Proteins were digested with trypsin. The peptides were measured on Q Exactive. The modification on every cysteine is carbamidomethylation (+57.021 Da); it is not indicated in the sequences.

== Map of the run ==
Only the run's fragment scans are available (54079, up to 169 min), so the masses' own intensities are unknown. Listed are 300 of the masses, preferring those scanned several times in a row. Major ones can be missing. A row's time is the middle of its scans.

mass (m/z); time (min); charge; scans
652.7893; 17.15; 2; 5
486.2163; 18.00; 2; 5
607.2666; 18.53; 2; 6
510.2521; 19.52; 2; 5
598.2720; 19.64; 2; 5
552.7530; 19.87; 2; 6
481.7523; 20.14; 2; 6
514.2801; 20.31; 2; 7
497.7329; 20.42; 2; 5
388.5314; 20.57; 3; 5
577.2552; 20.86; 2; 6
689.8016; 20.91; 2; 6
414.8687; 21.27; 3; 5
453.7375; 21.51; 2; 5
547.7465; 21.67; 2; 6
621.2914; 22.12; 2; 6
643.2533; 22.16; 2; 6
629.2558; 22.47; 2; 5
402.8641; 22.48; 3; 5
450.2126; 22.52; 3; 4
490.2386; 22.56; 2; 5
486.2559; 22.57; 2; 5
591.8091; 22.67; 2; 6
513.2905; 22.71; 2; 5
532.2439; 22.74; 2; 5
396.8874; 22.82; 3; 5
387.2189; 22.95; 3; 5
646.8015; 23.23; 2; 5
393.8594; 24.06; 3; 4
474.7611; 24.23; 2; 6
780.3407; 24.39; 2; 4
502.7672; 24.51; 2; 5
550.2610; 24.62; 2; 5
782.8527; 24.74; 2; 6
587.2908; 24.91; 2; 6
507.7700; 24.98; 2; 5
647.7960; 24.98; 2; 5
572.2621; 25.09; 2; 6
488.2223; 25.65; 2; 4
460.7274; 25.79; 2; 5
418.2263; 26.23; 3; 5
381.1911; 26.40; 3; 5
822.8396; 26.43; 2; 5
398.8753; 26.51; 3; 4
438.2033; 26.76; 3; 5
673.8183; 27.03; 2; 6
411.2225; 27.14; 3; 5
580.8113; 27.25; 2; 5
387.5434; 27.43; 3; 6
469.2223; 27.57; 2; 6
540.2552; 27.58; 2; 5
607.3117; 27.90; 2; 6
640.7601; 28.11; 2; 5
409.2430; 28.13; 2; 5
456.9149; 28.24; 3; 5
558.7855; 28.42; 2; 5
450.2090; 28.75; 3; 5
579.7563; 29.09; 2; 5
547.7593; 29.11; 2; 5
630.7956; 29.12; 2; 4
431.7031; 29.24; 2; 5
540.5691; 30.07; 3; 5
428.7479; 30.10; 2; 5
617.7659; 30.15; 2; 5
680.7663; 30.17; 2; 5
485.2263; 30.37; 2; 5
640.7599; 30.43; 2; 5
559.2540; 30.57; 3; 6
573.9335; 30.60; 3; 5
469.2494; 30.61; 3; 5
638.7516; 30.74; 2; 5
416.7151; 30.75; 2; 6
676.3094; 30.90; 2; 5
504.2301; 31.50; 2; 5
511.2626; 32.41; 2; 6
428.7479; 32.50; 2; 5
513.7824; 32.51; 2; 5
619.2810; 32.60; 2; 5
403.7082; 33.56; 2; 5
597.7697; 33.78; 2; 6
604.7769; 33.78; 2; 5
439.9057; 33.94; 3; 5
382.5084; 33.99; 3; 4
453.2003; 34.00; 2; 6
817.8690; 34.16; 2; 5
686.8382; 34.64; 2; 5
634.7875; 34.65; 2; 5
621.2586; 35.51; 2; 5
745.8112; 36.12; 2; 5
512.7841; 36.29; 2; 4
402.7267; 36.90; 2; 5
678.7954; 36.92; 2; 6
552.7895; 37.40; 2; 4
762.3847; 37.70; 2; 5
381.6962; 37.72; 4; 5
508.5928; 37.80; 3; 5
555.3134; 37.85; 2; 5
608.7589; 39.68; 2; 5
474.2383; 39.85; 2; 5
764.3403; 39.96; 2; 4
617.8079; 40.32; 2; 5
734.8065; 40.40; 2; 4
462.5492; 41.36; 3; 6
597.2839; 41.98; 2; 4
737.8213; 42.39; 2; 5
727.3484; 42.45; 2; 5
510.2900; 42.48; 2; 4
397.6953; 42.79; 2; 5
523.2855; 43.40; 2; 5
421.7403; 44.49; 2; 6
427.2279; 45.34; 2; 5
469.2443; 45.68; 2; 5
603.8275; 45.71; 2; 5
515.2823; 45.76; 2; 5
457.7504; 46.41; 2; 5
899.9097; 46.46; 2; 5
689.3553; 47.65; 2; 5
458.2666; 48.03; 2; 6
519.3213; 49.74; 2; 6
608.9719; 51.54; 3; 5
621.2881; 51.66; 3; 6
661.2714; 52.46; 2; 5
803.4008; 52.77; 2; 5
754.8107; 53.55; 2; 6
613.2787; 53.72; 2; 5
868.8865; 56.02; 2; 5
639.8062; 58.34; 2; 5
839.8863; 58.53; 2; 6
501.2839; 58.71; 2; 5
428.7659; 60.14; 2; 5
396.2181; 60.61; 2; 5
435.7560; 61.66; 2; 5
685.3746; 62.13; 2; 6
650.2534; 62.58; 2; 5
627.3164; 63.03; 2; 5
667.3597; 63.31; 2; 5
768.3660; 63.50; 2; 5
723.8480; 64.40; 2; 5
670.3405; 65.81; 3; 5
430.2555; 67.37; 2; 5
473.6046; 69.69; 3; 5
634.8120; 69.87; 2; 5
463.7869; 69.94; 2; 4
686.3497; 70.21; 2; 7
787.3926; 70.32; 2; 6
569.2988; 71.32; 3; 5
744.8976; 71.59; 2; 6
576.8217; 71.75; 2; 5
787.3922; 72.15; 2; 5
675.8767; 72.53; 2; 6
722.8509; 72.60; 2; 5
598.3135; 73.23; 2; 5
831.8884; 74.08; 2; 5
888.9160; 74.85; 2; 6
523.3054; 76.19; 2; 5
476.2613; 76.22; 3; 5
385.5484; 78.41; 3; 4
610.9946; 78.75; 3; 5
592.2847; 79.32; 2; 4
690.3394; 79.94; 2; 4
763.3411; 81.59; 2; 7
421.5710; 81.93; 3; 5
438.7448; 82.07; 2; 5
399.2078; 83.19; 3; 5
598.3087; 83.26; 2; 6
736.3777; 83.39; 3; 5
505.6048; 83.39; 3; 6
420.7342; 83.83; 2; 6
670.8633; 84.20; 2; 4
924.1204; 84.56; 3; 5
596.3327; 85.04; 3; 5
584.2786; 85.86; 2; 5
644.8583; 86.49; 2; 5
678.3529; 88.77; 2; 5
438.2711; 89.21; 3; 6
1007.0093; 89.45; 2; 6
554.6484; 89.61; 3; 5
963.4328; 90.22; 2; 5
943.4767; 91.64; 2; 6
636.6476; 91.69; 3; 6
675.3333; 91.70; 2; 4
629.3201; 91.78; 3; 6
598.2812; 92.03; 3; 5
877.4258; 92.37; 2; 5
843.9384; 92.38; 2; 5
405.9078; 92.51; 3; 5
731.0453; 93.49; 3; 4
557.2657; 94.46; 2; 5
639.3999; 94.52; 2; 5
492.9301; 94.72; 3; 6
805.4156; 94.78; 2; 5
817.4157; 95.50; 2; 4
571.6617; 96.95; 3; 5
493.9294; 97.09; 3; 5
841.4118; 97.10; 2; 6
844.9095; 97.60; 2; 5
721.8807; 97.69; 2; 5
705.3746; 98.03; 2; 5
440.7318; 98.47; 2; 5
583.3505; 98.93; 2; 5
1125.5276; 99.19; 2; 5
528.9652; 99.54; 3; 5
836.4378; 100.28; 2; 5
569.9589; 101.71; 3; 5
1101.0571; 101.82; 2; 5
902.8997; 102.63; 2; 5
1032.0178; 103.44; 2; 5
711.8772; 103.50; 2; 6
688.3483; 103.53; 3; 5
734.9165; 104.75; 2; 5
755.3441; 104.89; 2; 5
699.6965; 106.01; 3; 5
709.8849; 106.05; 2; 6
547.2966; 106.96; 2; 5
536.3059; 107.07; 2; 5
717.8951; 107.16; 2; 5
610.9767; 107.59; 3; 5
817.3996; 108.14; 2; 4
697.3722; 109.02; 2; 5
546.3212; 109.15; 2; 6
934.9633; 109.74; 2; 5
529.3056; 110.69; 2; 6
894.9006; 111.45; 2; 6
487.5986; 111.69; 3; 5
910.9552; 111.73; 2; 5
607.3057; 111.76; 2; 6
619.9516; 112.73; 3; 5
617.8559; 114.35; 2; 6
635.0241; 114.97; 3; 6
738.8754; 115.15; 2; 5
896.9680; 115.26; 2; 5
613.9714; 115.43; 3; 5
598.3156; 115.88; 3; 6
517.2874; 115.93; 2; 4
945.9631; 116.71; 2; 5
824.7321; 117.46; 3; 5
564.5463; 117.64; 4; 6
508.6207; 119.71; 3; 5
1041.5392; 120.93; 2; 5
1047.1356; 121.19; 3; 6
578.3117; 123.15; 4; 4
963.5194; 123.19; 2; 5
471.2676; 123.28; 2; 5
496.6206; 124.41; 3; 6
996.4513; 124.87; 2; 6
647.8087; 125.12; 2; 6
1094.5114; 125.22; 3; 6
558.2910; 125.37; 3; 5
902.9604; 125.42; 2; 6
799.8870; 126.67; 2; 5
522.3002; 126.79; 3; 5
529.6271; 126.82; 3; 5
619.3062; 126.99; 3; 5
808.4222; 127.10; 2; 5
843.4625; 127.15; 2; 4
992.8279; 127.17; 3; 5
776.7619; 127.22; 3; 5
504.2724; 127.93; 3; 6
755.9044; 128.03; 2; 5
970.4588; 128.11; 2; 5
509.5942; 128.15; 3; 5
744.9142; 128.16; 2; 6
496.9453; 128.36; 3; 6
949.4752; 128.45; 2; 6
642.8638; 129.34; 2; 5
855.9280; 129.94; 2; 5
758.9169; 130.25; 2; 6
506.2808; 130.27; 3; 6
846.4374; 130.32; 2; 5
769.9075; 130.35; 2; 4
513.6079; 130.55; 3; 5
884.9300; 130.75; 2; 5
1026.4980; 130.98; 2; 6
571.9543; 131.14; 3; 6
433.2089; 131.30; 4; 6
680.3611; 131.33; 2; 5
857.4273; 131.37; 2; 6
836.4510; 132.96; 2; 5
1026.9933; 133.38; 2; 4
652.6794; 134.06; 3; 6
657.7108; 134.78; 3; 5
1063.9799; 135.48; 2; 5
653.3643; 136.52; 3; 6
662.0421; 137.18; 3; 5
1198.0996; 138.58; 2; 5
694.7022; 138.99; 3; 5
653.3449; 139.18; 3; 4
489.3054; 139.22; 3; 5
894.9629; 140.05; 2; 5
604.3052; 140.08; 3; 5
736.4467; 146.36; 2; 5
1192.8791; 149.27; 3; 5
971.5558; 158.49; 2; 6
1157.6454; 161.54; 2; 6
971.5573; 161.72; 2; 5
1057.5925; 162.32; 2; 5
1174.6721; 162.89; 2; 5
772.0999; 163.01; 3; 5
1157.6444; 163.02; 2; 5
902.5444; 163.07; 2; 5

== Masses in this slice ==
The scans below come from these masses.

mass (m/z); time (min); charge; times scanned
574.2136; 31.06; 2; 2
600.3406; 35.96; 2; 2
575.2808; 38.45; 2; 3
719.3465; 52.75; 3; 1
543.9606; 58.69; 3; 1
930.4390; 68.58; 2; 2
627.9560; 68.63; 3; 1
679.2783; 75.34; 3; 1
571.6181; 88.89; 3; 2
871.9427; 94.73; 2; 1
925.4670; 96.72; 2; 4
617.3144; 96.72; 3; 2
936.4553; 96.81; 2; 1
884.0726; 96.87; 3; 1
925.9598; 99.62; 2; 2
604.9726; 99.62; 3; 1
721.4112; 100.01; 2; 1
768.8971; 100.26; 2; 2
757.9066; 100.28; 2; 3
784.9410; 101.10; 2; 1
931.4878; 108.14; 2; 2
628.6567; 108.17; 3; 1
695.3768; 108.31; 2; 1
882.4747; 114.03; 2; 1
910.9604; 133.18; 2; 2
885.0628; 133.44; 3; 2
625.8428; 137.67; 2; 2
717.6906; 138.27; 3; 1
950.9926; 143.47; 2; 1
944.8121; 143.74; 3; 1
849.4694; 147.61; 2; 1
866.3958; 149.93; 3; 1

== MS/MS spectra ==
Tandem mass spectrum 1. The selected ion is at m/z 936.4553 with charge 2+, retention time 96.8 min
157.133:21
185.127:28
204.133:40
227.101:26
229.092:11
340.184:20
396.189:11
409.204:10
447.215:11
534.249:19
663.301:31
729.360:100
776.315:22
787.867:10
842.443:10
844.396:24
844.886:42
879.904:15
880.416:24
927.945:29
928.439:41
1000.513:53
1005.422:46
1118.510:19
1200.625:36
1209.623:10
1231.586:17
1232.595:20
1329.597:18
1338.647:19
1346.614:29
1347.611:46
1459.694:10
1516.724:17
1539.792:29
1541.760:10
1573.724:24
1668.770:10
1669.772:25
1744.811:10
Fragment assignments: no assignments
Candidate: unknown

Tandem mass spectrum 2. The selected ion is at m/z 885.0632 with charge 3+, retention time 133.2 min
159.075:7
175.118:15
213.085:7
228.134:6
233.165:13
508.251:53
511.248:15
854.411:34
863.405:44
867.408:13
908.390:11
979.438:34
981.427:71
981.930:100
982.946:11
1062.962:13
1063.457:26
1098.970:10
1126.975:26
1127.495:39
Fragment assignments: 175.118: y1 +R; 508.251: y4 +GFE; 908.390: y8; 979.438: y9 +A; 981.427: y17^2+; 1062.962: y18^2+ +Y; 1126.975: y20^2+ +GA; 511.248: b6-H2O; 159.075: internal-GT; 228.134: internal-LN; 981.930: y17^2+ isotope; 1063.457: y18^2+ isotope
Candidate: LGTEGAYPPYNFLNDAGEVDGFER, carrying a sodium ion in place of a proton (+21.982 Da) at an undetermined site
P(correct): 40%

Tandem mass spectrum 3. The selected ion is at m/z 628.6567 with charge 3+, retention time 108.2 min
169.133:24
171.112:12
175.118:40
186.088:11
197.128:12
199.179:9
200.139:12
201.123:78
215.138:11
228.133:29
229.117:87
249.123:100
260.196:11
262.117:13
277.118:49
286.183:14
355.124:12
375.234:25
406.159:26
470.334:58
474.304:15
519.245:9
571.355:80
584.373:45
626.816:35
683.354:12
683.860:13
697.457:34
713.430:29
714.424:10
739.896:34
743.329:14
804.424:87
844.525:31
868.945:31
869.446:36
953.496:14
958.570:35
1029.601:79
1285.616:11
Fragment assignments: 175.118: y1 +R; 375.234: y3 +VT; 474.304: y4 +V; 571.355: y5 +P; 286.183: y5^2+; 713.430: y7 +AA; 626.816: y11^2+; 683.354: y12^2+ +L; 739.896: y13^2+ +L; 804.424: y14^2+ +E; 868.945: y15^2+ +E; 277.118: b2 +FE; 406.159: b3 +E; 519.245: b4 +L; 249.123: a2; 169.133: internal-PV-CO; 197.128: internal-PV; 201.123: internal-VT; 683.860: y12^2+ isotope; 869.446: y15^2+ isotope
Candidate: FEELLPQYEAAPVVTR + a sodium ion in place of a proton (+21.982 Da) (site open)
P(correct): 90%

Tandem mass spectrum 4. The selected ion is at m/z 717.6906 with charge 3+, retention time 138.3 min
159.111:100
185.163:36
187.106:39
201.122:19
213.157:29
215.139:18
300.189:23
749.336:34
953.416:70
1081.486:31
Fragment assignments: 749.336: y8; 953.416: y10 +GF; 1081.486: y11 +Q; 187.106: b2 +SV; 300.189: b3 +L; 201.122: y2-NH3; 159.111: a2; 185.163: internal-VL-CO; 213.157: internal-VL
Candidate: SVLASLEEIQQGFNSADSGAK
P(correct): 90%

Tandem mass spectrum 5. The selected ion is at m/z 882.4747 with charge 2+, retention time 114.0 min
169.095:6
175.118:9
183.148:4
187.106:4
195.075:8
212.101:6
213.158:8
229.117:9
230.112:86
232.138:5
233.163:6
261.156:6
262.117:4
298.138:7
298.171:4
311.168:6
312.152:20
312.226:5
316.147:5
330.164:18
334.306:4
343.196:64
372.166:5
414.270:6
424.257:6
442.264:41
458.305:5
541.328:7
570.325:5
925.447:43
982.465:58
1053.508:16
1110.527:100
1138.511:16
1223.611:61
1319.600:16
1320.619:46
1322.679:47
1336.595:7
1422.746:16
Fragment assignments: 175.118: y1 +R; 925.447: y9; 982.465: y10 +G; 1053.508: y11 +A; 1110.527: y12 +G; 1223.611: y13 +L; 1322.679: y14 +V; 230.112: b2 +TQ; 343.196: b3 +L; 442.264: b4 +V; 541.328: b5 +V; 212.101: b2-H2O; 424.257: b4-H2O; 414.270: a4; 213.158: internal-LV; 312.226: internal-LVV
Candidate: TQLVVLGAGPGGYSAAFR
P(correct): 99%

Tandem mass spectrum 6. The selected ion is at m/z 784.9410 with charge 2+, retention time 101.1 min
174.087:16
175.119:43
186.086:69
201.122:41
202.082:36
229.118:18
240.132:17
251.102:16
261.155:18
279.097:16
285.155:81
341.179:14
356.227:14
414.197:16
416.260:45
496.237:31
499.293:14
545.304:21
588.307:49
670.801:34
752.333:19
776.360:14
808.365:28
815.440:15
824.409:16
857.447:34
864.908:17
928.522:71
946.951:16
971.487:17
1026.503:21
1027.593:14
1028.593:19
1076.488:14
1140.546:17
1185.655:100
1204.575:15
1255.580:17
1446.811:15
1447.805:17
Fragment assignments: 175.119: y1 +R; 416.260: y4 +GIA; 588.307: y6 +GD; 815.440: y8 +QV; 928.522: y9 +L; 1027.593: y10 +V; 1185.655: y12 +GT; 285.155: b3 +VAN
Candidate: VANVGTVLQVGDGIAR
P(correct): 99%

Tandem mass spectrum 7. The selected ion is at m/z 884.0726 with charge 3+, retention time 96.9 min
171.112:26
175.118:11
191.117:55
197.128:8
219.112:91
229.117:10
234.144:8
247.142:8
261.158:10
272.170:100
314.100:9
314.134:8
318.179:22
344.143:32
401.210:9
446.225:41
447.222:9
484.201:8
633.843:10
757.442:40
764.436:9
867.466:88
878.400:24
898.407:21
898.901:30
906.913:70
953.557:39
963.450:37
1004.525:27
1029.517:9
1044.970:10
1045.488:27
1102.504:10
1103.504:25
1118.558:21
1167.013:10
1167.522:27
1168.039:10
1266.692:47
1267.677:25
Fragment assignments: 175.118: y1 +R; 272.170: y2 +P; 867.466: y8; 1004.525: y9 +H; 1118.558: y10 +N; 878.400: y16^2+; 906.913: y17^2+ +G; 963.450: y18^2+ +L; 1044.970: y19^2+ +Y; 1102.504: y20^2+ +D; 1167.013: y21^2+ +E; 219.112: b2 +AF; 318.179: b3 +V; 447.222: b4 +E; 1167.522: b11; 898.407: y17-NH3^2+; 191.117: a2; 171.112: internal-LG; 229.117: internal-VE; 247.142: internal-FV; 344.143: internal-VED
Candidate: AFVEDYLGSNADSYNHPNAAVE(+14.02)PR
P(correct): 50%

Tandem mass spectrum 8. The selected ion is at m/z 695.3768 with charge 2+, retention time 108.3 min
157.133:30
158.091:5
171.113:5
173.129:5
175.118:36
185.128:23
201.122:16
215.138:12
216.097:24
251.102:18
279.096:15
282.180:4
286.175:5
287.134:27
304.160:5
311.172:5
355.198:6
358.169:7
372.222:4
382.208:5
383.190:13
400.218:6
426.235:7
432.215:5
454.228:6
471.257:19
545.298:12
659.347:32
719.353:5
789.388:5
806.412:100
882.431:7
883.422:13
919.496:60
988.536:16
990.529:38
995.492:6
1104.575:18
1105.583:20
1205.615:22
Fragment assignments: 175.118: y1 +R; 304.160: y2 +E; 432.215: y3 +Q; 545.298: y4 +L; 659.347: y5 +N; 806.412: y6 +F; 919.496: y7 +I; 990.529: y8 +A; 1104.575: y9 +N; 1205.615: y10 +T; 185.128: b2 +AL; 286.175: b3 +T; 400.218: b4 +N; 471.257: b5 +A; 158.091: y1-NH3; 287.134: y2-NH3; 789.388: y6-NH3; 382.208: b4-H2O; 383.190: b4-NH3; 454.228: b5-NH3; 157.133: a2; 372.222: a4; 215.138: internal-LT; 216.097: internal-TN; 1105.583: y9 isotope
Candidate: ALTNAIFNLQER
P(correct): 99%

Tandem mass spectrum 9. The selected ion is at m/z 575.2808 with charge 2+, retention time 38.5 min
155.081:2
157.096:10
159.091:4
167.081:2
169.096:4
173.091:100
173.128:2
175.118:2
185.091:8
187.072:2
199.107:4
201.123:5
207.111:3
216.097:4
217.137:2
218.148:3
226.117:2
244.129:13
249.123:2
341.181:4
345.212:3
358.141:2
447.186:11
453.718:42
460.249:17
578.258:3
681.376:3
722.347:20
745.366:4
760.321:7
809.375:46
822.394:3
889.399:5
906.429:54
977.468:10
Fragment assignments: 218.148: y2 +AK; 460.249: y4 +NQ; 722.347: y6 +FD; 809.375: y7 +S; 906.429: y8 +P; 453.718: y8^2+; 977.468: y9 +A; 173.091: b2 +TA; 244.129: b3 +A; 341.181: b4 +P; 201.123: y2-NH3; 889.399: y8-NH3; 155.081: b2-H2O; 226.117: b3-H2O; 157.096: internal-PS-CO; 167.081: internal-PS-H2O; 169.096: internal-AP; 185.091: internal-PS; 447.186: internal-PSFD
Candidate: TAAPSFDNQAK
P(correct): 99%

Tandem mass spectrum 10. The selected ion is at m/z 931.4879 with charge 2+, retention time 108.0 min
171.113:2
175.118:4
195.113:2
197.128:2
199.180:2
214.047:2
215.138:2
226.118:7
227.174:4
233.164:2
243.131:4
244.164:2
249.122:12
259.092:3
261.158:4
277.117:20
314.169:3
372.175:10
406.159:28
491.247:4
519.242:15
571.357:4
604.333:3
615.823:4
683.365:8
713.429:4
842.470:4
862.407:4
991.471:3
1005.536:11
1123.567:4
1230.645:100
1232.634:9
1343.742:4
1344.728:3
Against scan 3, this peptide measures about 21.99 Da lighter. The peaks in common include that scan's b2, b3, b4, y1, y5 and y7. Shifted by that mass, divided by the ion's charge: scan 3's y11^2+ to 615.823.
Fragment assignments: 175.118: y1 +R; 571.357: y5; 713.429: y7 +AA; 842.470: y8 +E; 1005.536: y9 +Y; 1230.645: y11 +PQ; 615.823: y11^2+; 1343.742: y12 +L; 277.117: b2 +FE; 406.159: b3 +E; 519.242: b4 +L; 249.122: a2; 491.247: a4; 197.128: internal-PV; 199.180: internal-LL-CO; 215.138: internal-EL-CO; 226.118: internal-PQ; 227.174: internal-LL; 243.131: internal-EL; 259.092: internal-EE; 372.175: internal-EEL
Candidate: FEELLPQYEAAPVVTR
P(correct): 99%

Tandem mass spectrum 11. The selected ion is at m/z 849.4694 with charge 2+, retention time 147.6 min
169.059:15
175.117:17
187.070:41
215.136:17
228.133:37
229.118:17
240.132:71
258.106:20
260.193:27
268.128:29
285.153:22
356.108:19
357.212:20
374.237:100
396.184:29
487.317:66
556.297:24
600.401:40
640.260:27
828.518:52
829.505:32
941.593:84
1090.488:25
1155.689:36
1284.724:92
Fragment assignments: 260.193: y2 +LK; 374.237: y3 +N; 487.317: y4 +L; 600.401: y5 +L; 828.518: y7 +DI; 941.593: y8 +I; 1155.689: y10 +DV; 1284.724: y11 +E; 187.070: b2 +EG; 357.212: y3-NH3; 169.059: b2-H2O; 268.128: b3-H2O; 396.184: b4-H2O; 640.260: b6-H2O; 228.133: internal-VQ; 229.118: internal-ID; 258.106: internal-QE; 285.153: internal-GVQ
Candidate: EGVQEDVIDILLNLK
P(correct): 99%

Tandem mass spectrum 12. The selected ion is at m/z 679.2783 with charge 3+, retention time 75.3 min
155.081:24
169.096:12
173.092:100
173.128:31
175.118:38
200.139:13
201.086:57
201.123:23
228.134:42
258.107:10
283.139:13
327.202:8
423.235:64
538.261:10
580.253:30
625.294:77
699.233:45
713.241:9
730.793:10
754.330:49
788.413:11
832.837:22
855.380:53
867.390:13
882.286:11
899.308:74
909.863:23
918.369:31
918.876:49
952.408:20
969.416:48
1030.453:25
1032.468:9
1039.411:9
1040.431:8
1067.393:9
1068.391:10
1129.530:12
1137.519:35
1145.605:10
Fragment assignments: 175.118: y1 +R; 423.235: y3 +TF; 538.261: y4 +D; 625.294: y5 +S; 754.330: y6 +E; 855.380: y7 +T; 969.416: y8 +N; 1137.519: y10 +PA; 730.793: y13^2+ +D(+21.98)AD; 832.837: y15^2+ +GF; 918.369: y17^2+ +GN; 201.086: b2 +AE; 258.107: b3 +G; 713.241: b7; 899.308: b9 +AD; 1067.393: b11 +PA; 952.408: y8-NH3; 909.863: y17-NH3^2+; 882.286: b9-NH3; 173.092: a2; 169.096: internal-PA; 283.139: internal-PAN; 918.876: y17^2+ isotope; 1068.391: b11 isotope
Candidate: AEGNGFDADPANTESDTFR with a sodium ion in place of a proton (+21.982 Da); the site is not settled
P(correct): 90%

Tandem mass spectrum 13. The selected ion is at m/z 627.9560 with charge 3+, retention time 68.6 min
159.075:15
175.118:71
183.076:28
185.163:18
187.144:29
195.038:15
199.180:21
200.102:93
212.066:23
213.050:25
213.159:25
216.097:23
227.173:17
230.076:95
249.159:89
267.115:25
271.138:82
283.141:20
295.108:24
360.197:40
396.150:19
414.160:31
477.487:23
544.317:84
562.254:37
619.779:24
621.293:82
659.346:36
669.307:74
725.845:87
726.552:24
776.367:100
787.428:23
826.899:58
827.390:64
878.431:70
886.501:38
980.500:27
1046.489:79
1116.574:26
Fragment assignments: 175.118: y1 +R; 360.197: y3 +QG; 544.317: y5 +AI; 659.346: y6 +D; 562.254: y11^2+; 619.779: y12^2+ +D; 669.307: y13^2+ +V; 725.845: y14^2+ +L; 776.367: y15^2+ +T; 826.899: y16^2+ +T; 230.076: b2 +DN; 212.066: b2-H2O; 213.050: b2-NH3; 414.160: b4-H2O; 185.163: internal-LV-CO; 213.159: internal-LV; 216.097: internal-NT
Candidate: DNTTLVDGAGEQDAIQGR + a sodium ion in place of a proton (+21.982 Da) (site open)
P(correct): 90%

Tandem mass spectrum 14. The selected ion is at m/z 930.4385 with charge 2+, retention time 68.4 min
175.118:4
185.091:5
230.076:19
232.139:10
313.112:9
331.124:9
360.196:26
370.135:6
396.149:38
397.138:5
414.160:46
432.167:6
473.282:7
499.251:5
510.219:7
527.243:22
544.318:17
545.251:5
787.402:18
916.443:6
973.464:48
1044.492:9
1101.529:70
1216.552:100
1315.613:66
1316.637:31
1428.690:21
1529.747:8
Against scan 13, this peptide measures about 21.98 Da lighter. Recurring here: that scan's b2, y1, y3 and y5.
Fragment assignments: 175.118: y1 +R; 232.139: y2 +G; 360.196: y3 +Q; 473.282: y4 +I; 544.318: y5 +A; 787.402: y7 +QD; 916.443: y8 +E; 973.464: y9 +G; 1044.492: y10 +A; 1101.529: y11 +G; 1216.552: y12 +D; 1315.613: y13 +V; 1428.690: y14 +L; 1529.747: y15 +T; 230.076: b2 +DN; 331.124: b3 +T; 432.167: b4 +T; 545.251: b5 +L; 313.112: b3-H2O; 414.160: b4-H2O; 527.243: b5-H2O
Candidate: DNTTLVDGAGEQDAIQGR
P(correct): 99%

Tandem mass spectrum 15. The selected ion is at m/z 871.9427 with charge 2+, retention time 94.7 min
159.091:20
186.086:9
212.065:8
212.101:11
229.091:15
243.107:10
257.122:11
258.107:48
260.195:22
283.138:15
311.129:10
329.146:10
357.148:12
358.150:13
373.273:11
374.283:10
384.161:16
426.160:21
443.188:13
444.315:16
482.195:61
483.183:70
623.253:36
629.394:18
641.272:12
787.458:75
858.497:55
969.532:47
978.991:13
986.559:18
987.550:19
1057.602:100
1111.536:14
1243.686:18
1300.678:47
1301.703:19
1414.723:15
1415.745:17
Fragment assignments: 260.195: y2 +LK; 373.273: y3 +L; 444.315: y4 +A; 629.394: y6 +AN; 787.458: y8 +GT; 858.497: y9 +A; 986.559: y10 +Q; 1057.602: y11 +A; 1243.686: y12 +W; 1300.678: y13 +G; 1414.723: y14 +N; 258.107: b3 +EGA; 329.146: b4 +A; 443.188: b5 +N; 969.532: y10-NH3; 311.129: b4-H2O; 426.160: b5-NH3; 482.195: b6-H2O; 483.183: b6-NH3; 186.086: internal-AN; 243.107: internal-ANG; 257.122: internal-AAN; 358.150: internal-NGW; 159.091: immonium W
Candidate: EGAANGWAQAGTANALLK
P(correct): 99%

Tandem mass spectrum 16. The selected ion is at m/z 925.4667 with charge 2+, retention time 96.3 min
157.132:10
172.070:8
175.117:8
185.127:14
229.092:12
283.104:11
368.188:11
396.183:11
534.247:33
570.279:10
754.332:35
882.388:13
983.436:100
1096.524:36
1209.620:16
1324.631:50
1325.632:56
Fragment assignments: 534.247: y5; 754.332: y7 +GY; 882.388: y8 +Q; 983.436: y9 +T; 1096.524: y10 +I; 1324.631: y12 +DL; 185.127: b2 +LA; 396.183: b5-NH3; 157.132: a2; 172.070: internal-NG; 229.092: internal-NGG; 1325.632: y12 isotope
Candidate: LANGGIDLITQGYSNEGK
P(correct): 90%

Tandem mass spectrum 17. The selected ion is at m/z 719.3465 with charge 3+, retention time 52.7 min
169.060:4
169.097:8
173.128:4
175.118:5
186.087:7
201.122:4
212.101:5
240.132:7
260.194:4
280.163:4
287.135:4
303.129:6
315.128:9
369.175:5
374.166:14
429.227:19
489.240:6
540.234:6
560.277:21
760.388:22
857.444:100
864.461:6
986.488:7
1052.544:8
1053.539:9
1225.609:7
Fragment assignments: 175.118: y1 +R; 489.240: y4 +QGE; 560.277: y5 +A; 760.388: y7 +SL; 857.444: y8 +P; 429.227: y8^2+; 986.488: y9 +E; 1225.609: y12 +PAA; 303.129: b3 +TSN; 374.166: b4 +A; 287.135: y2-NH3; 169.097: internal-AP; 173.128: internal-SL-CO; 186.087: internal-NA; 201.122: internal-SL; 212.101: internal-PN; 240.132: internal-PAA; 315.128: internal-QGE; 369.175: internal-PAAE
Candidate: TSNAPNTSASPAAEPSLAQGER
P(correct): 90%

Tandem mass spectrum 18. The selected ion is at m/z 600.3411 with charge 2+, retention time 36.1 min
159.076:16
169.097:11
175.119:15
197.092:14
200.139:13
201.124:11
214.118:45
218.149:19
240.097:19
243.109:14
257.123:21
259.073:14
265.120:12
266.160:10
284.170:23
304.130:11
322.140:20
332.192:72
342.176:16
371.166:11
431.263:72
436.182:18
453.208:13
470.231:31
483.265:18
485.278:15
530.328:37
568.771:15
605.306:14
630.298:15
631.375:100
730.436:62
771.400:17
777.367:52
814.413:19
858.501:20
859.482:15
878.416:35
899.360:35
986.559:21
Fragment assignments: 218.149: y2 +AK; 332.192: y3 +N; 431.263: y4 +V; 530.328: y5 +V; 631.375: y6 +T; 858.501: y8 +QV; 986.559: y9 +Q; 214.118: b2 +VN; 342.176: b3 +Q; 470.231: b4 +Q; 200.139: y2-H2O; 201.124: y2-NH3; 197.092: b2-NH3; 453.208: b4-NH3; 243.109: internal-NQ; 257.123: internal-QQ; 371.166: internal-NQQ
Candidate: VNQQVTVVNAK
P(correct): 99%

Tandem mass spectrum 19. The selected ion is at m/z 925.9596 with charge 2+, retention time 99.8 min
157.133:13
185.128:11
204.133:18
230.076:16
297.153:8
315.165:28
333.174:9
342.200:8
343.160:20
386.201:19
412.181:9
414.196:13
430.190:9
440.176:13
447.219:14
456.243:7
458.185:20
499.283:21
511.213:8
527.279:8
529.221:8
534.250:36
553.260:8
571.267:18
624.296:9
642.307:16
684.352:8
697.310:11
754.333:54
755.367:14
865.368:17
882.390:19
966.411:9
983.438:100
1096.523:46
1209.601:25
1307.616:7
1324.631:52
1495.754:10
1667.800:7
Against scan 16, this peptide measures about 0.99 Da heavier. Recurring here: scan 16's b2, y5, y7, y8, y9, y10 and y12.
Fragment assignments: 204.133: y2 +GK; 333.174: y3 +E; 447.219: y4 +N; 534.250: y5 +S; 697.310: y6 +Y; 754.333: y7 +G; 882.390: y8 +Q; 983.438: y9 +T; 1096.523: y10 +I; 1209.601: y11 +L; 1324.631: y12 +D; 185.128: b2 +LA; 414.196: b5 +N(+0.98)GG; 527.279: b6 +I; 642.307: b7 +D; 315.165: y3-H2O; 430.190: y4-NH3; 865.368: y8-NH3; 966.411: y9-NH3; 1307.616: y12-NH3; 624.296: b7-H2O; 157.133: a2; 386.201: a5; 499.283: a6; 230.076: internal-N(+0.98)GG; 342.200: internal-IDL; 343.160: internal-N(+0.98)GGI
Candidate: LAN(+0.98)GGIDLITQGYSNEGK
P(correct): 95%

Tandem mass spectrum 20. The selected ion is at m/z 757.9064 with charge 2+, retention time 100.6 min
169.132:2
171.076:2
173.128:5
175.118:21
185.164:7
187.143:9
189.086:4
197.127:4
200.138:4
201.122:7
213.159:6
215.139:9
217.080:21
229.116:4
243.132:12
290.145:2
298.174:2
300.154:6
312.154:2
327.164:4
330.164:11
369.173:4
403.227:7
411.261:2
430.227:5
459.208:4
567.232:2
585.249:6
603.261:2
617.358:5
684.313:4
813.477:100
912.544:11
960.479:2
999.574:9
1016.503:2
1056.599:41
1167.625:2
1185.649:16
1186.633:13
Fragment assignments: 175.118: y1 +R; 290.145: y2 +D; 403.227: y3 +I; 617.358: y5 +TI; 813.477: y7 +PV; 912.544: y8 +V; 999.574: y9 +S; 1056.599: y10 +G; 1185.649: y11 +E; 217.080: b2 +TD; 330.164: b3 +L; 459.208: b4 +E; 603.261: b6 +GS; 1167.625: y11-H2O; 312.154: b3-H2O; 585.249: b6-H2O; 684.313: b7-H2O; 189.086: a2; 169.132: internal-VP-CO; 173.128: internal-VT-CO; 187.143: internal-TI-CO; 197.127: internal-VP; 201.122: internal-VT; 215.139: internal-TI; 229.116: internal-DL; 243.132: internal-LE; 298.174: internal-PVT; 300.154: internal-LEG
Candidate: TDLEGSVPVTIIDR
P(correct): 99%

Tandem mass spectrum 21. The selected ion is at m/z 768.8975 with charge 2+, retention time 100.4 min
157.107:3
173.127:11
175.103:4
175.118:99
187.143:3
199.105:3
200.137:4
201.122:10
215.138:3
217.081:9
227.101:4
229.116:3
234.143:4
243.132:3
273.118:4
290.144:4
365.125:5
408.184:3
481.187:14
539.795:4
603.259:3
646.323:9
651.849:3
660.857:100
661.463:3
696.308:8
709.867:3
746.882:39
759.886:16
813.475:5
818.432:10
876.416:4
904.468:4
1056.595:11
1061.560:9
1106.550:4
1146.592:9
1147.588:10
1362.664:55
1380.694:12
Fragment assignments: no assignments
Candidate: no confident match

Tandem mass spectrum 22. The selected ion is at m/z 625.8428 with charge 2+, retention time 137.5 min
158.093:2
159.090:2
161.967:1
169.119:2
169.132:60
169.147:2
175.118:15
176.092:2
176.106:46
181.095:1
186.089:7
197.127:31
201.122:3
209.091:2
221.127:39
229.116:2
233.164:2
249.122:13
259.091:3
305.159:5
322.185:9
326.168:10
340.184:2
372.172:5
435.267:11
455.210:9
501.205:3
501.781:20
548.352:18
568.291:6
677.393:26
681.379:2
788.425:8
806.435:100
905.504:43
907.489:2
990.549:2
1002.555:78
Fragment assignments: 175.118: y1 +R; 322.185: y2 +F; 435.267: y3 +L; 548.352: y4 +L; 677.393: y5 +E; 806.435: y6 +E; 905.504: y7 +V; 1002.555: y8 +P; 501.781: y8^2+; 249.122: b2 +FT; 158.093: y1-NH3; 305.159: y2-NH3; 788.425: y6-H2O; 221.127: a2; 169.132: internal-PV-CO; 197.127: internal-PV; 201.122: internal-VE-CO; 229.116: internal-VE; 259.091: internal-EE; 326.168: internal-PVE; 372.172: internal-EEL; 455.210: internal-PVEE; 568.291: internal-PVEEL; 681.379: internal-PVEELL
Candidate: FTPVEELLFR
P(correct): 99%

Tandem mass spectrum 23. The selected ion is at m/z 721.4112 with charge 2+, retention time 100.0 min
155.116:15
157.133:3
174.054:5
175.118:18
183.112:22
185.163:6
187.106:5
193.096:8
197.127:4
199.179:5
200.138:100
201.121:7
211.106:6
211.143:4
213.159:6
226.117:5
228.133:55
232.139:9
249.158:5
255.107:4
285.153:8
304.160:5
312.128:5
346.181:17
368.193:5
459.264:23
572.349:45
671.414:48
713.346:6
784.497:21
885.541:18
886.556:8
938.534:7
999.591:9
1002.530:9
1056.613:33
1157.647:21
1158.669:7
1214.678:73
Fragment assignments: 175.118: y1 +R; 232.139: y2 +G; 346.181: y3 +N; 459.264: y4 +L; 572.349: y5 +L; 671.414: y6 +V; 784.497: y7 +L; 885.541: y8 +T; 999.591: y9 +N; 1056.613: y10 +G; 1157.647: y11 +T; 1214.678: y12 +G; 228.133: b2 +NL; 285.153: b3 +G; 211.106: b2-NH3; 368.193: b4-H2O; 200.138: a2; 185.163: internal-LV-CO; 213.159: internal-LV
Candidate: NLGTGNTLVLLNGR
P(correct): 99%

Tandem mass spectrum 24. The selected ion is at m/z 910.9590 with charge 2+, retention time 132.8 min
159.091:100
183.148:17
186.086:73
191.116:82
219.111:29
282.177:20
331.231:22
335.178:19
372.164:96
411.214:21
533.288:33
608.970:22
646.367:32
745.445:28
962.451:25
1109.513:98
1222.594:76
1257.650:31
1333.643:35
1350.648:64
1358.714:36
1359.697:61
Fragment assignments: 533.288: y5; 646.367: y6 +L; 745.445: y7 +V; 1257.650: y11; 1358.714: y12 +T; 219.111: b2 +AF; 191.116: a2
Candidate: AFDGATSYYVVLTDGLK selected as M+1
P(correct): 90%

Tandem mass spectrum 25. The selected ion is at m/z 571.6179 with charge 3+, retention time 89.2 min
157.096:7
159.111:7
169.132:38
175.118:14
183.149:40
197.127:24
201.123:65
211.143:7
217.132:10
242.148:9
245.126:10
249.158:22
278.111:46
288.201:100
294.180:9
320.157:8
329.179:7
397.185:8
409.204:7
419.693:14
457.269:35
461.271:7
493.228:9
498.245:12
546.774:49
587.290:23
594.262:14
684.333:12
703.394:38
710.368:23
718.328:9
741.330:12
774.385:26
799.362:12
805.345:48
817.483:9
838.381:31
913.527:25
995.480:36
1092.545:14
Fragment assignments: 175.118: y1 +R; 288.201: y2 +I; 684.333: y6; 799.362: y7 +D; 995.480: y9 +PV; 498.245: y9^2+; 1092.545: y10 +P; 546.774: y10^2+; 278.111: b3 +GGY; 587.290: y11-H2O^2+; 294.180: internal-PVP; 409.204: internal-PPVD
Candidate: GGYFPVPPVDSGHDIR
P(correct): 90%

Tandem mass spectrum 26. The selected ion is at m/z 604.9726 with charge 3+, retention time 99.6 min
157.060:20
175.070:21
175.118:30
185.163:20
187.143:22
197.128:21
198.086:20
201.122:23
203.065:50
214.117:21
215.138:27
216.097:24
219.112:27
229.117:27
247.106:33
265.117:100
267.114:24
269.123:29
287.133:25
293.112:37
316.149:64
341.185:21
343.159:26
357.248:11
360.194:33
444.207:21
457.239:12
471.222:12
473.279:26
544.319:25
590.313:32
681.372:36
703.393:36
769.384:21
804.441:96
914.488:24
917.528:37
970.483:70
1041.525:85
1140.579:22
Fragment assignments: 175.118: y1 +R; 360.194: y3 +AN; 473.279: y4 +I; 544.319: y5 +A; 681.372: y6 +H; 341.185: y6^2+; 457.239: y8^2+ +TM; 970.483: y9 +G; 1041.525: y10 +A; 1140.579: y11 +V; 203.065: b2 +SD; 316.149: b3 +L; 444.207: b5 +AG; 175.070: a2; 198.086: internal-GAS-H2O; 216.097: internal-GAS; 287.133: internal-AGAS
Candidate: SDLAGASAVAGTMHAIANR
P(correct): 99%

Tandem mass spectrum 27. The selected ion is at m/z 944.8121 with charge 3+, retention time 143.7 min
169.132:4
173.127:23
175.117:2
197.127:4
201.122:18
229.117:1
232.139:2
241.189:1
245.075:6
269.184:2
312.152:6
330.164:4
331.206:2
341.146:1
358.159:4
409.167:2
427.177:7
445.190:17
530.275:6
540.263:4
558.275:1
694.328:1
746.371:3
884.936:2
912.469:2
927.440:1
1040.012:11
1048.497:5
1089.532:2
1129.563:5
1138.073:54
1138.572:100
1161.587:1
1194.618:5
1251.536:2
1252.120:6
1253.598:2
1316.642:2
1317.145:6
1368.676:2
Fragment assignments: 175.117: y1 +R; 232.139: y2 +G; 331.206: y3 +V; 746.371: y7; 1048.497: y10 +SNT; 1161.587: y11 +L; 1040.012: y20^2+; 1089.532: y21^2+ +V; 1138.073: y22^2+ +P; 1194.618: y23^2+ +L; 1252.120: y24^2+ +D; 1316.642: y25^2+ +E; 201.122: b2 +SI; 330.164: b3 +E; 445.190: b4 +D; 558.275: b5 +L; 1129.563: y22-NH3^2+; 312.152: b3-H2O; 427.177: b4-H2O; 540.263: b5-H2O; 173.127: a2; 530.275: a5; 169.132: internal-PV-CO; 197.127: internal-PV; 229.117: internal-DL; 245.075: internal-ED; 358.159: internal-IED; 1138.572: y22^2+ isotope; 1317.145: y25^2+ isotope
Candidate: SIEDLPVPVDILSAEALSNTGQTEVGR, carrying a sodium ion in place of a proton (+21.982 Da) at an undetermined site
P(correct): 40%

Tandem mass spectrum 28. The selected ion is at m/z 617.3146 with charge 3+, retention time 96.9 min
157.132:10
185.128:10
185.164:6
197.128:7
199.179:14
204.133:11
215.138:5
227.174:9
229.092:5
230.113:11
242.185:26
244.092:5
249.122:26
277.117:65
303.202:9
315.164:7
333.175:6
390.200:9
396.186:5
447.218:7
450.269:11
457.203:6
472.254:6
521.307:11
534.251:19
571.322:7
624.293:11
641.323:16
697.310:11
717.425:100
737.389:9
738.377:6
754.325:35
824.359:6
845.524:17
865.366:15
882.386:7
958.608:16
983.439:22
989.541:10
The same neutral mass as scan 16, in a different charge state. Shared peaks include that scan's b2, y5, y7, y8 and y9.
Fragment assignments: 204.133: y2 +GK; 333.175: y3 +E; 447.218: y4 +N; 534.251: y5 +S; 697.310: y6 +Y; 754.325: y7 +G; 882.386: y8 +Q; 983.439: y9 +T; 185.128: b2 +LA; 641.323: b7; 315.164: y3-H2O; 865.366: y8-NH3; 396.186: b5-NH3; 624.293: b7-NH3; 737.389: b8-NH3; 157.132: a2; 229.092: internal-NGG
Candidate: LANGGIDLITQGYSNEGK
P(correct): 99%

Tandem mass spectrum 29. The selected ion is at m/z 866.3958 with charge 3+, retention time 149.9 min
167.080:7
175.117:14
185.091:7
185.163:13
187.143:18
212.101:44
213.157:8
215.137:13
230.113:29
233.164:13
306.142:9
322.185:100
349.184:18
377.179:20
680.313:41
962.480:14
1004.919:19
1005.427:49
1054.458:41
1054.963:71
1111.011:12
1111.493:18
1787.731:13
Fragment assignments: 175.117: y1 +R; 322.185: y2 +F; 680.313: y5 +WGD; 1004.919: y16^2+; 1054.458: y17^2+ +V; 1111.011: y18^2+ +I; 230.113: b3 +ASA; 377.179: b4 +F; 212.101: b3-H2O; 349.184: a4; 185.163: internal-IV-CO; 213.157: internal-IV; 306.142: internal-SAF; 1054.963: y17^2+ isotope
Candidate: ASAFIVIENFTNMLNDDWGDFR with a sodium ion in place of a proton (+21.982 Da); the site is not settled
P(correct): 40%

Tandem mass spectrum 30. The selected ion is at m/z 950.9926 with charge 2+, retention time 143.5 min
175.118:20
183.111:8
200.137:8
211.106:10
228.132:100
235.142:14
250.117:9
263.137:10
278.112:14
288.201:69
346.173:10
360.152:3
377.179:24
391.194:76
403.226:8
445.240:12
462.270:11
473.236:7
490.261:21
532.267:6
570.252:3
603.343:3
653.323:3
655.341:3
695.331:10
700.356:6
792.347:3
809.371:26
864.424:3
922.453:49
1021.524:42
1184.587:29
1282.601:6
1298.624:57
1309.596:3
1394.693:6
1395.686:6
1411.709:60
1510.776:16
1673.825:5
Fragment assignments: 175.118: y1 +R; 288.201: y2 +I; 403.226: y3 +D; 532.267: y4 +E; 695.331: y5 +Y; 809.371: y6 +N; 922.453: y7 +L; 1021.524: y8 +V; 1184.587: y9 +Y; 1298.624: y10 +N; 1411.709: y11 +L; 1510.776: y12 +V; 1673.825: y13 +Y; 228.132: b2 +LN; 391.194: b3 +Y; 490.261: b4 +V; 603.343: b5 +L; 792.347: y6-NH3; 1394.693: y11-NH3; 211.106: b2-NH3; 473.236: b4-NH3; 700.356: b6-NH3; 200.137: a2; 462.270: a4; 235.142: internal-YV-CO; 250.117: internal-NY-CO; 263.137: internal-YV; 278.112: internal-NY; 377.179: internal-NYV; 1395.686: y11-NH3 isotope
Candidate: LNYVLNYVLNYEDIR
P(correct): 99%

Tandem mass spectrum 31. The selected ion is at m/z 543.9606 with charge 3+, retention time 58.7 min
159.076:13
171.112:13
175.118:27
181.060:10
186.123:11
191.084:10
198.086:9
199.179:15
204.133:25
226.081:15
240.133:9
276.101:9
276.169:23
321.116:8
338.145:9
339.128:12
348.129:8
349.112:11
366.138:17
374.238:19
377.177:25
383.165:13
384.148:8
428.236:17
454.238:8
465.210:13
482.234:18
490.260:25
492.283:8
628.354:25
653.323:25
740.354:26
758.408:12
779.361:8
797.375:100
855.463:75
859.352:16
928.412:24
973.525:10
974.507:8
Fragment assignments: 204.133: y2 +GK; 374.238: y4 +GI; 758.408: y8; 855.463: y9 +P; 428.236: y9^2+; 492.283: y10^2+ +K; 186.123: y2-H2O; 226.081: b2-NH3; 383.165: b4-H2O; 384.148: b4-NH3; 482.234: b5-H2O
Candidate: QNGTVFKPGNNVGIGK
P(correct): 90%

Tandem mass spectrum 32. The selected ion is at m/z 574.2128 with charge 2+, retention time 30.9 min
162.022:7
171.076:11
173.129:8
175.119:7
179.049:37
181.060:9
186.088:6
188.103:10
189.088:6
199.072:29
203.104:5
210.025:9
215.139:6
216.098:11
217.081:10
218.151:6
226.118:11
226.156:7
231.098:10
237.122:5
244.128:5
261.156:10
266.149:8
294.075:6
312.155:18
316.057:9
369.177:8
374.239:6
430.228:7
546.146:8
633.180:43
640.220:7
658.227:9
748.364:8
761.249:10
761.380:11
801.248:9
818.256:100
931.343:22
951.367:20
Fragment assignments: 179.049: y1 +C; 316.057: y2 +D(+21.98); 546.146: y4 +TE; 633.180: y5 +S; 761.249: y6 +Q; 818.256: y7 +G; 931.343: y8 +L; 217.081: b2 +ES; 199.072: b2-H2O; 312.155: b3-H2O; 369.177: b4-H2O; 951.367: b9-H2O; 189.088: a2; 186.088: internal-GQ; 188.103: internal-QS-CO; 203.104: internal-TE-CO; 216.098: internal-QS; 231.098: internal-TE
Candidate: ESLGQSTEDC, carrying a sodium ion in place of a proton (+21.982 Da) at an undetermined site
P(correct): 90%

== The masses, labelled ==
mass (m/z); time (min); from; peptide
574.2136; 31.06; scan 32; ESLGQSTEDC with a sodium ion in place of a proton (+21.982 Da); the site is not settled
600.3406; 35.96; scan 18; VNQQVTVVNAK
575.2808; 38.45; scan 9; TAAPSFDNQAK
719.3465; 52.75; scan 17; TSNAPNTSASPAAEPSLAQGER
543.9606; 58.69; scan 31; QNGTVFKPGNNVGIGK
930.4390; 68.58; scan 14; DNTTLVDGAGEQDAIQGR
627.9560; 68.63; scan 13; DNTTLVDGAGEQDAIQGR plus a sodium ion in place of a proton (+21.982 Da), site not determined
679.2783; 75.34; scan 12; AEGNGFDADPANTESDTFR + a sodium ion in place of a proton (+21.982 Da) (site open)
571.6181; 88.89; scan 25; GGYFPVPPVDSGHDIR
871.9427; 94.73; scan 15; EGAANGWAQAGTANALLK
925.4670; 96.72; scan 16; LANGGIDLITQGYSNEGK
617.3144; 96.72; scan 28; LANGGIDLITQGYSNEGK
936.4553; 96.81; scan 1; no label
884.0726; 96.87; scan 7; AFVEDYLGSNADSYNHPNAAVE(+14.02)PR (only a guess)
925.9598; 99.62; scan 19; LAN(+0.98)GGIDLITQGYSNEGK
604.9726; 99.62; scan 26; SDLAGASAVAGTMHAIANR
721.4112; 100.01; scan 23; NLGTGNTLVLLNGR
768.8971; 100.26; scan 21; no label
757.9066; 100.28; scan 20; TDLEGSVPVTIIDR
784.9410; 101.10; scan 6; VANVGTVLQVGDGIAR
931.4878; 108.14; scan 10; FEELLPQYEAAPVVTR
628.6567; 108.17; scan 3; FEELLPQYEAAPVVTR with a sodium ion in place of a proton (+21.982 Da) (unlocalised)
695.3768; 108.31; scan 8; ALTNAIFNLQER
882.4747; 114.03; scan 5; TQLVVLGAGPGGYSAAFR
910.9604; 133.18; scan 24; AFDGATSYYVVLTDGLK selected as M+1
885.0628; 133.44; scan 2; LGTEGAYPPYNFLNDAGEVDGFER plus a sodium ion in place of a proton (+21.982 Da), site not determined (only a guess)
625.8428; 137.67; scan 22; FTPVEELLFR
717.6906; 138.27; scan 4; SVLASLEEIQQGFNSADSGAK
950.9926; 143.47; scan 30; LNYVLNYVLNYEDIR
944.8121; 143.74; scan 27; SIEDLPVPVDILSAEALSNTGQTEVGR + a sodium ion in place of a proton (+21.982 Da) (site open) (only a guess)
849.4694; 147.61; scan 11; EGVQEDVIDILLNLK
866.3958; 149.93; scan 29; ASAFIVIENFTNMLNDDWGDFR with a sodium ion in place of a proton (+21.982 Da); the site is not settled (only a guess)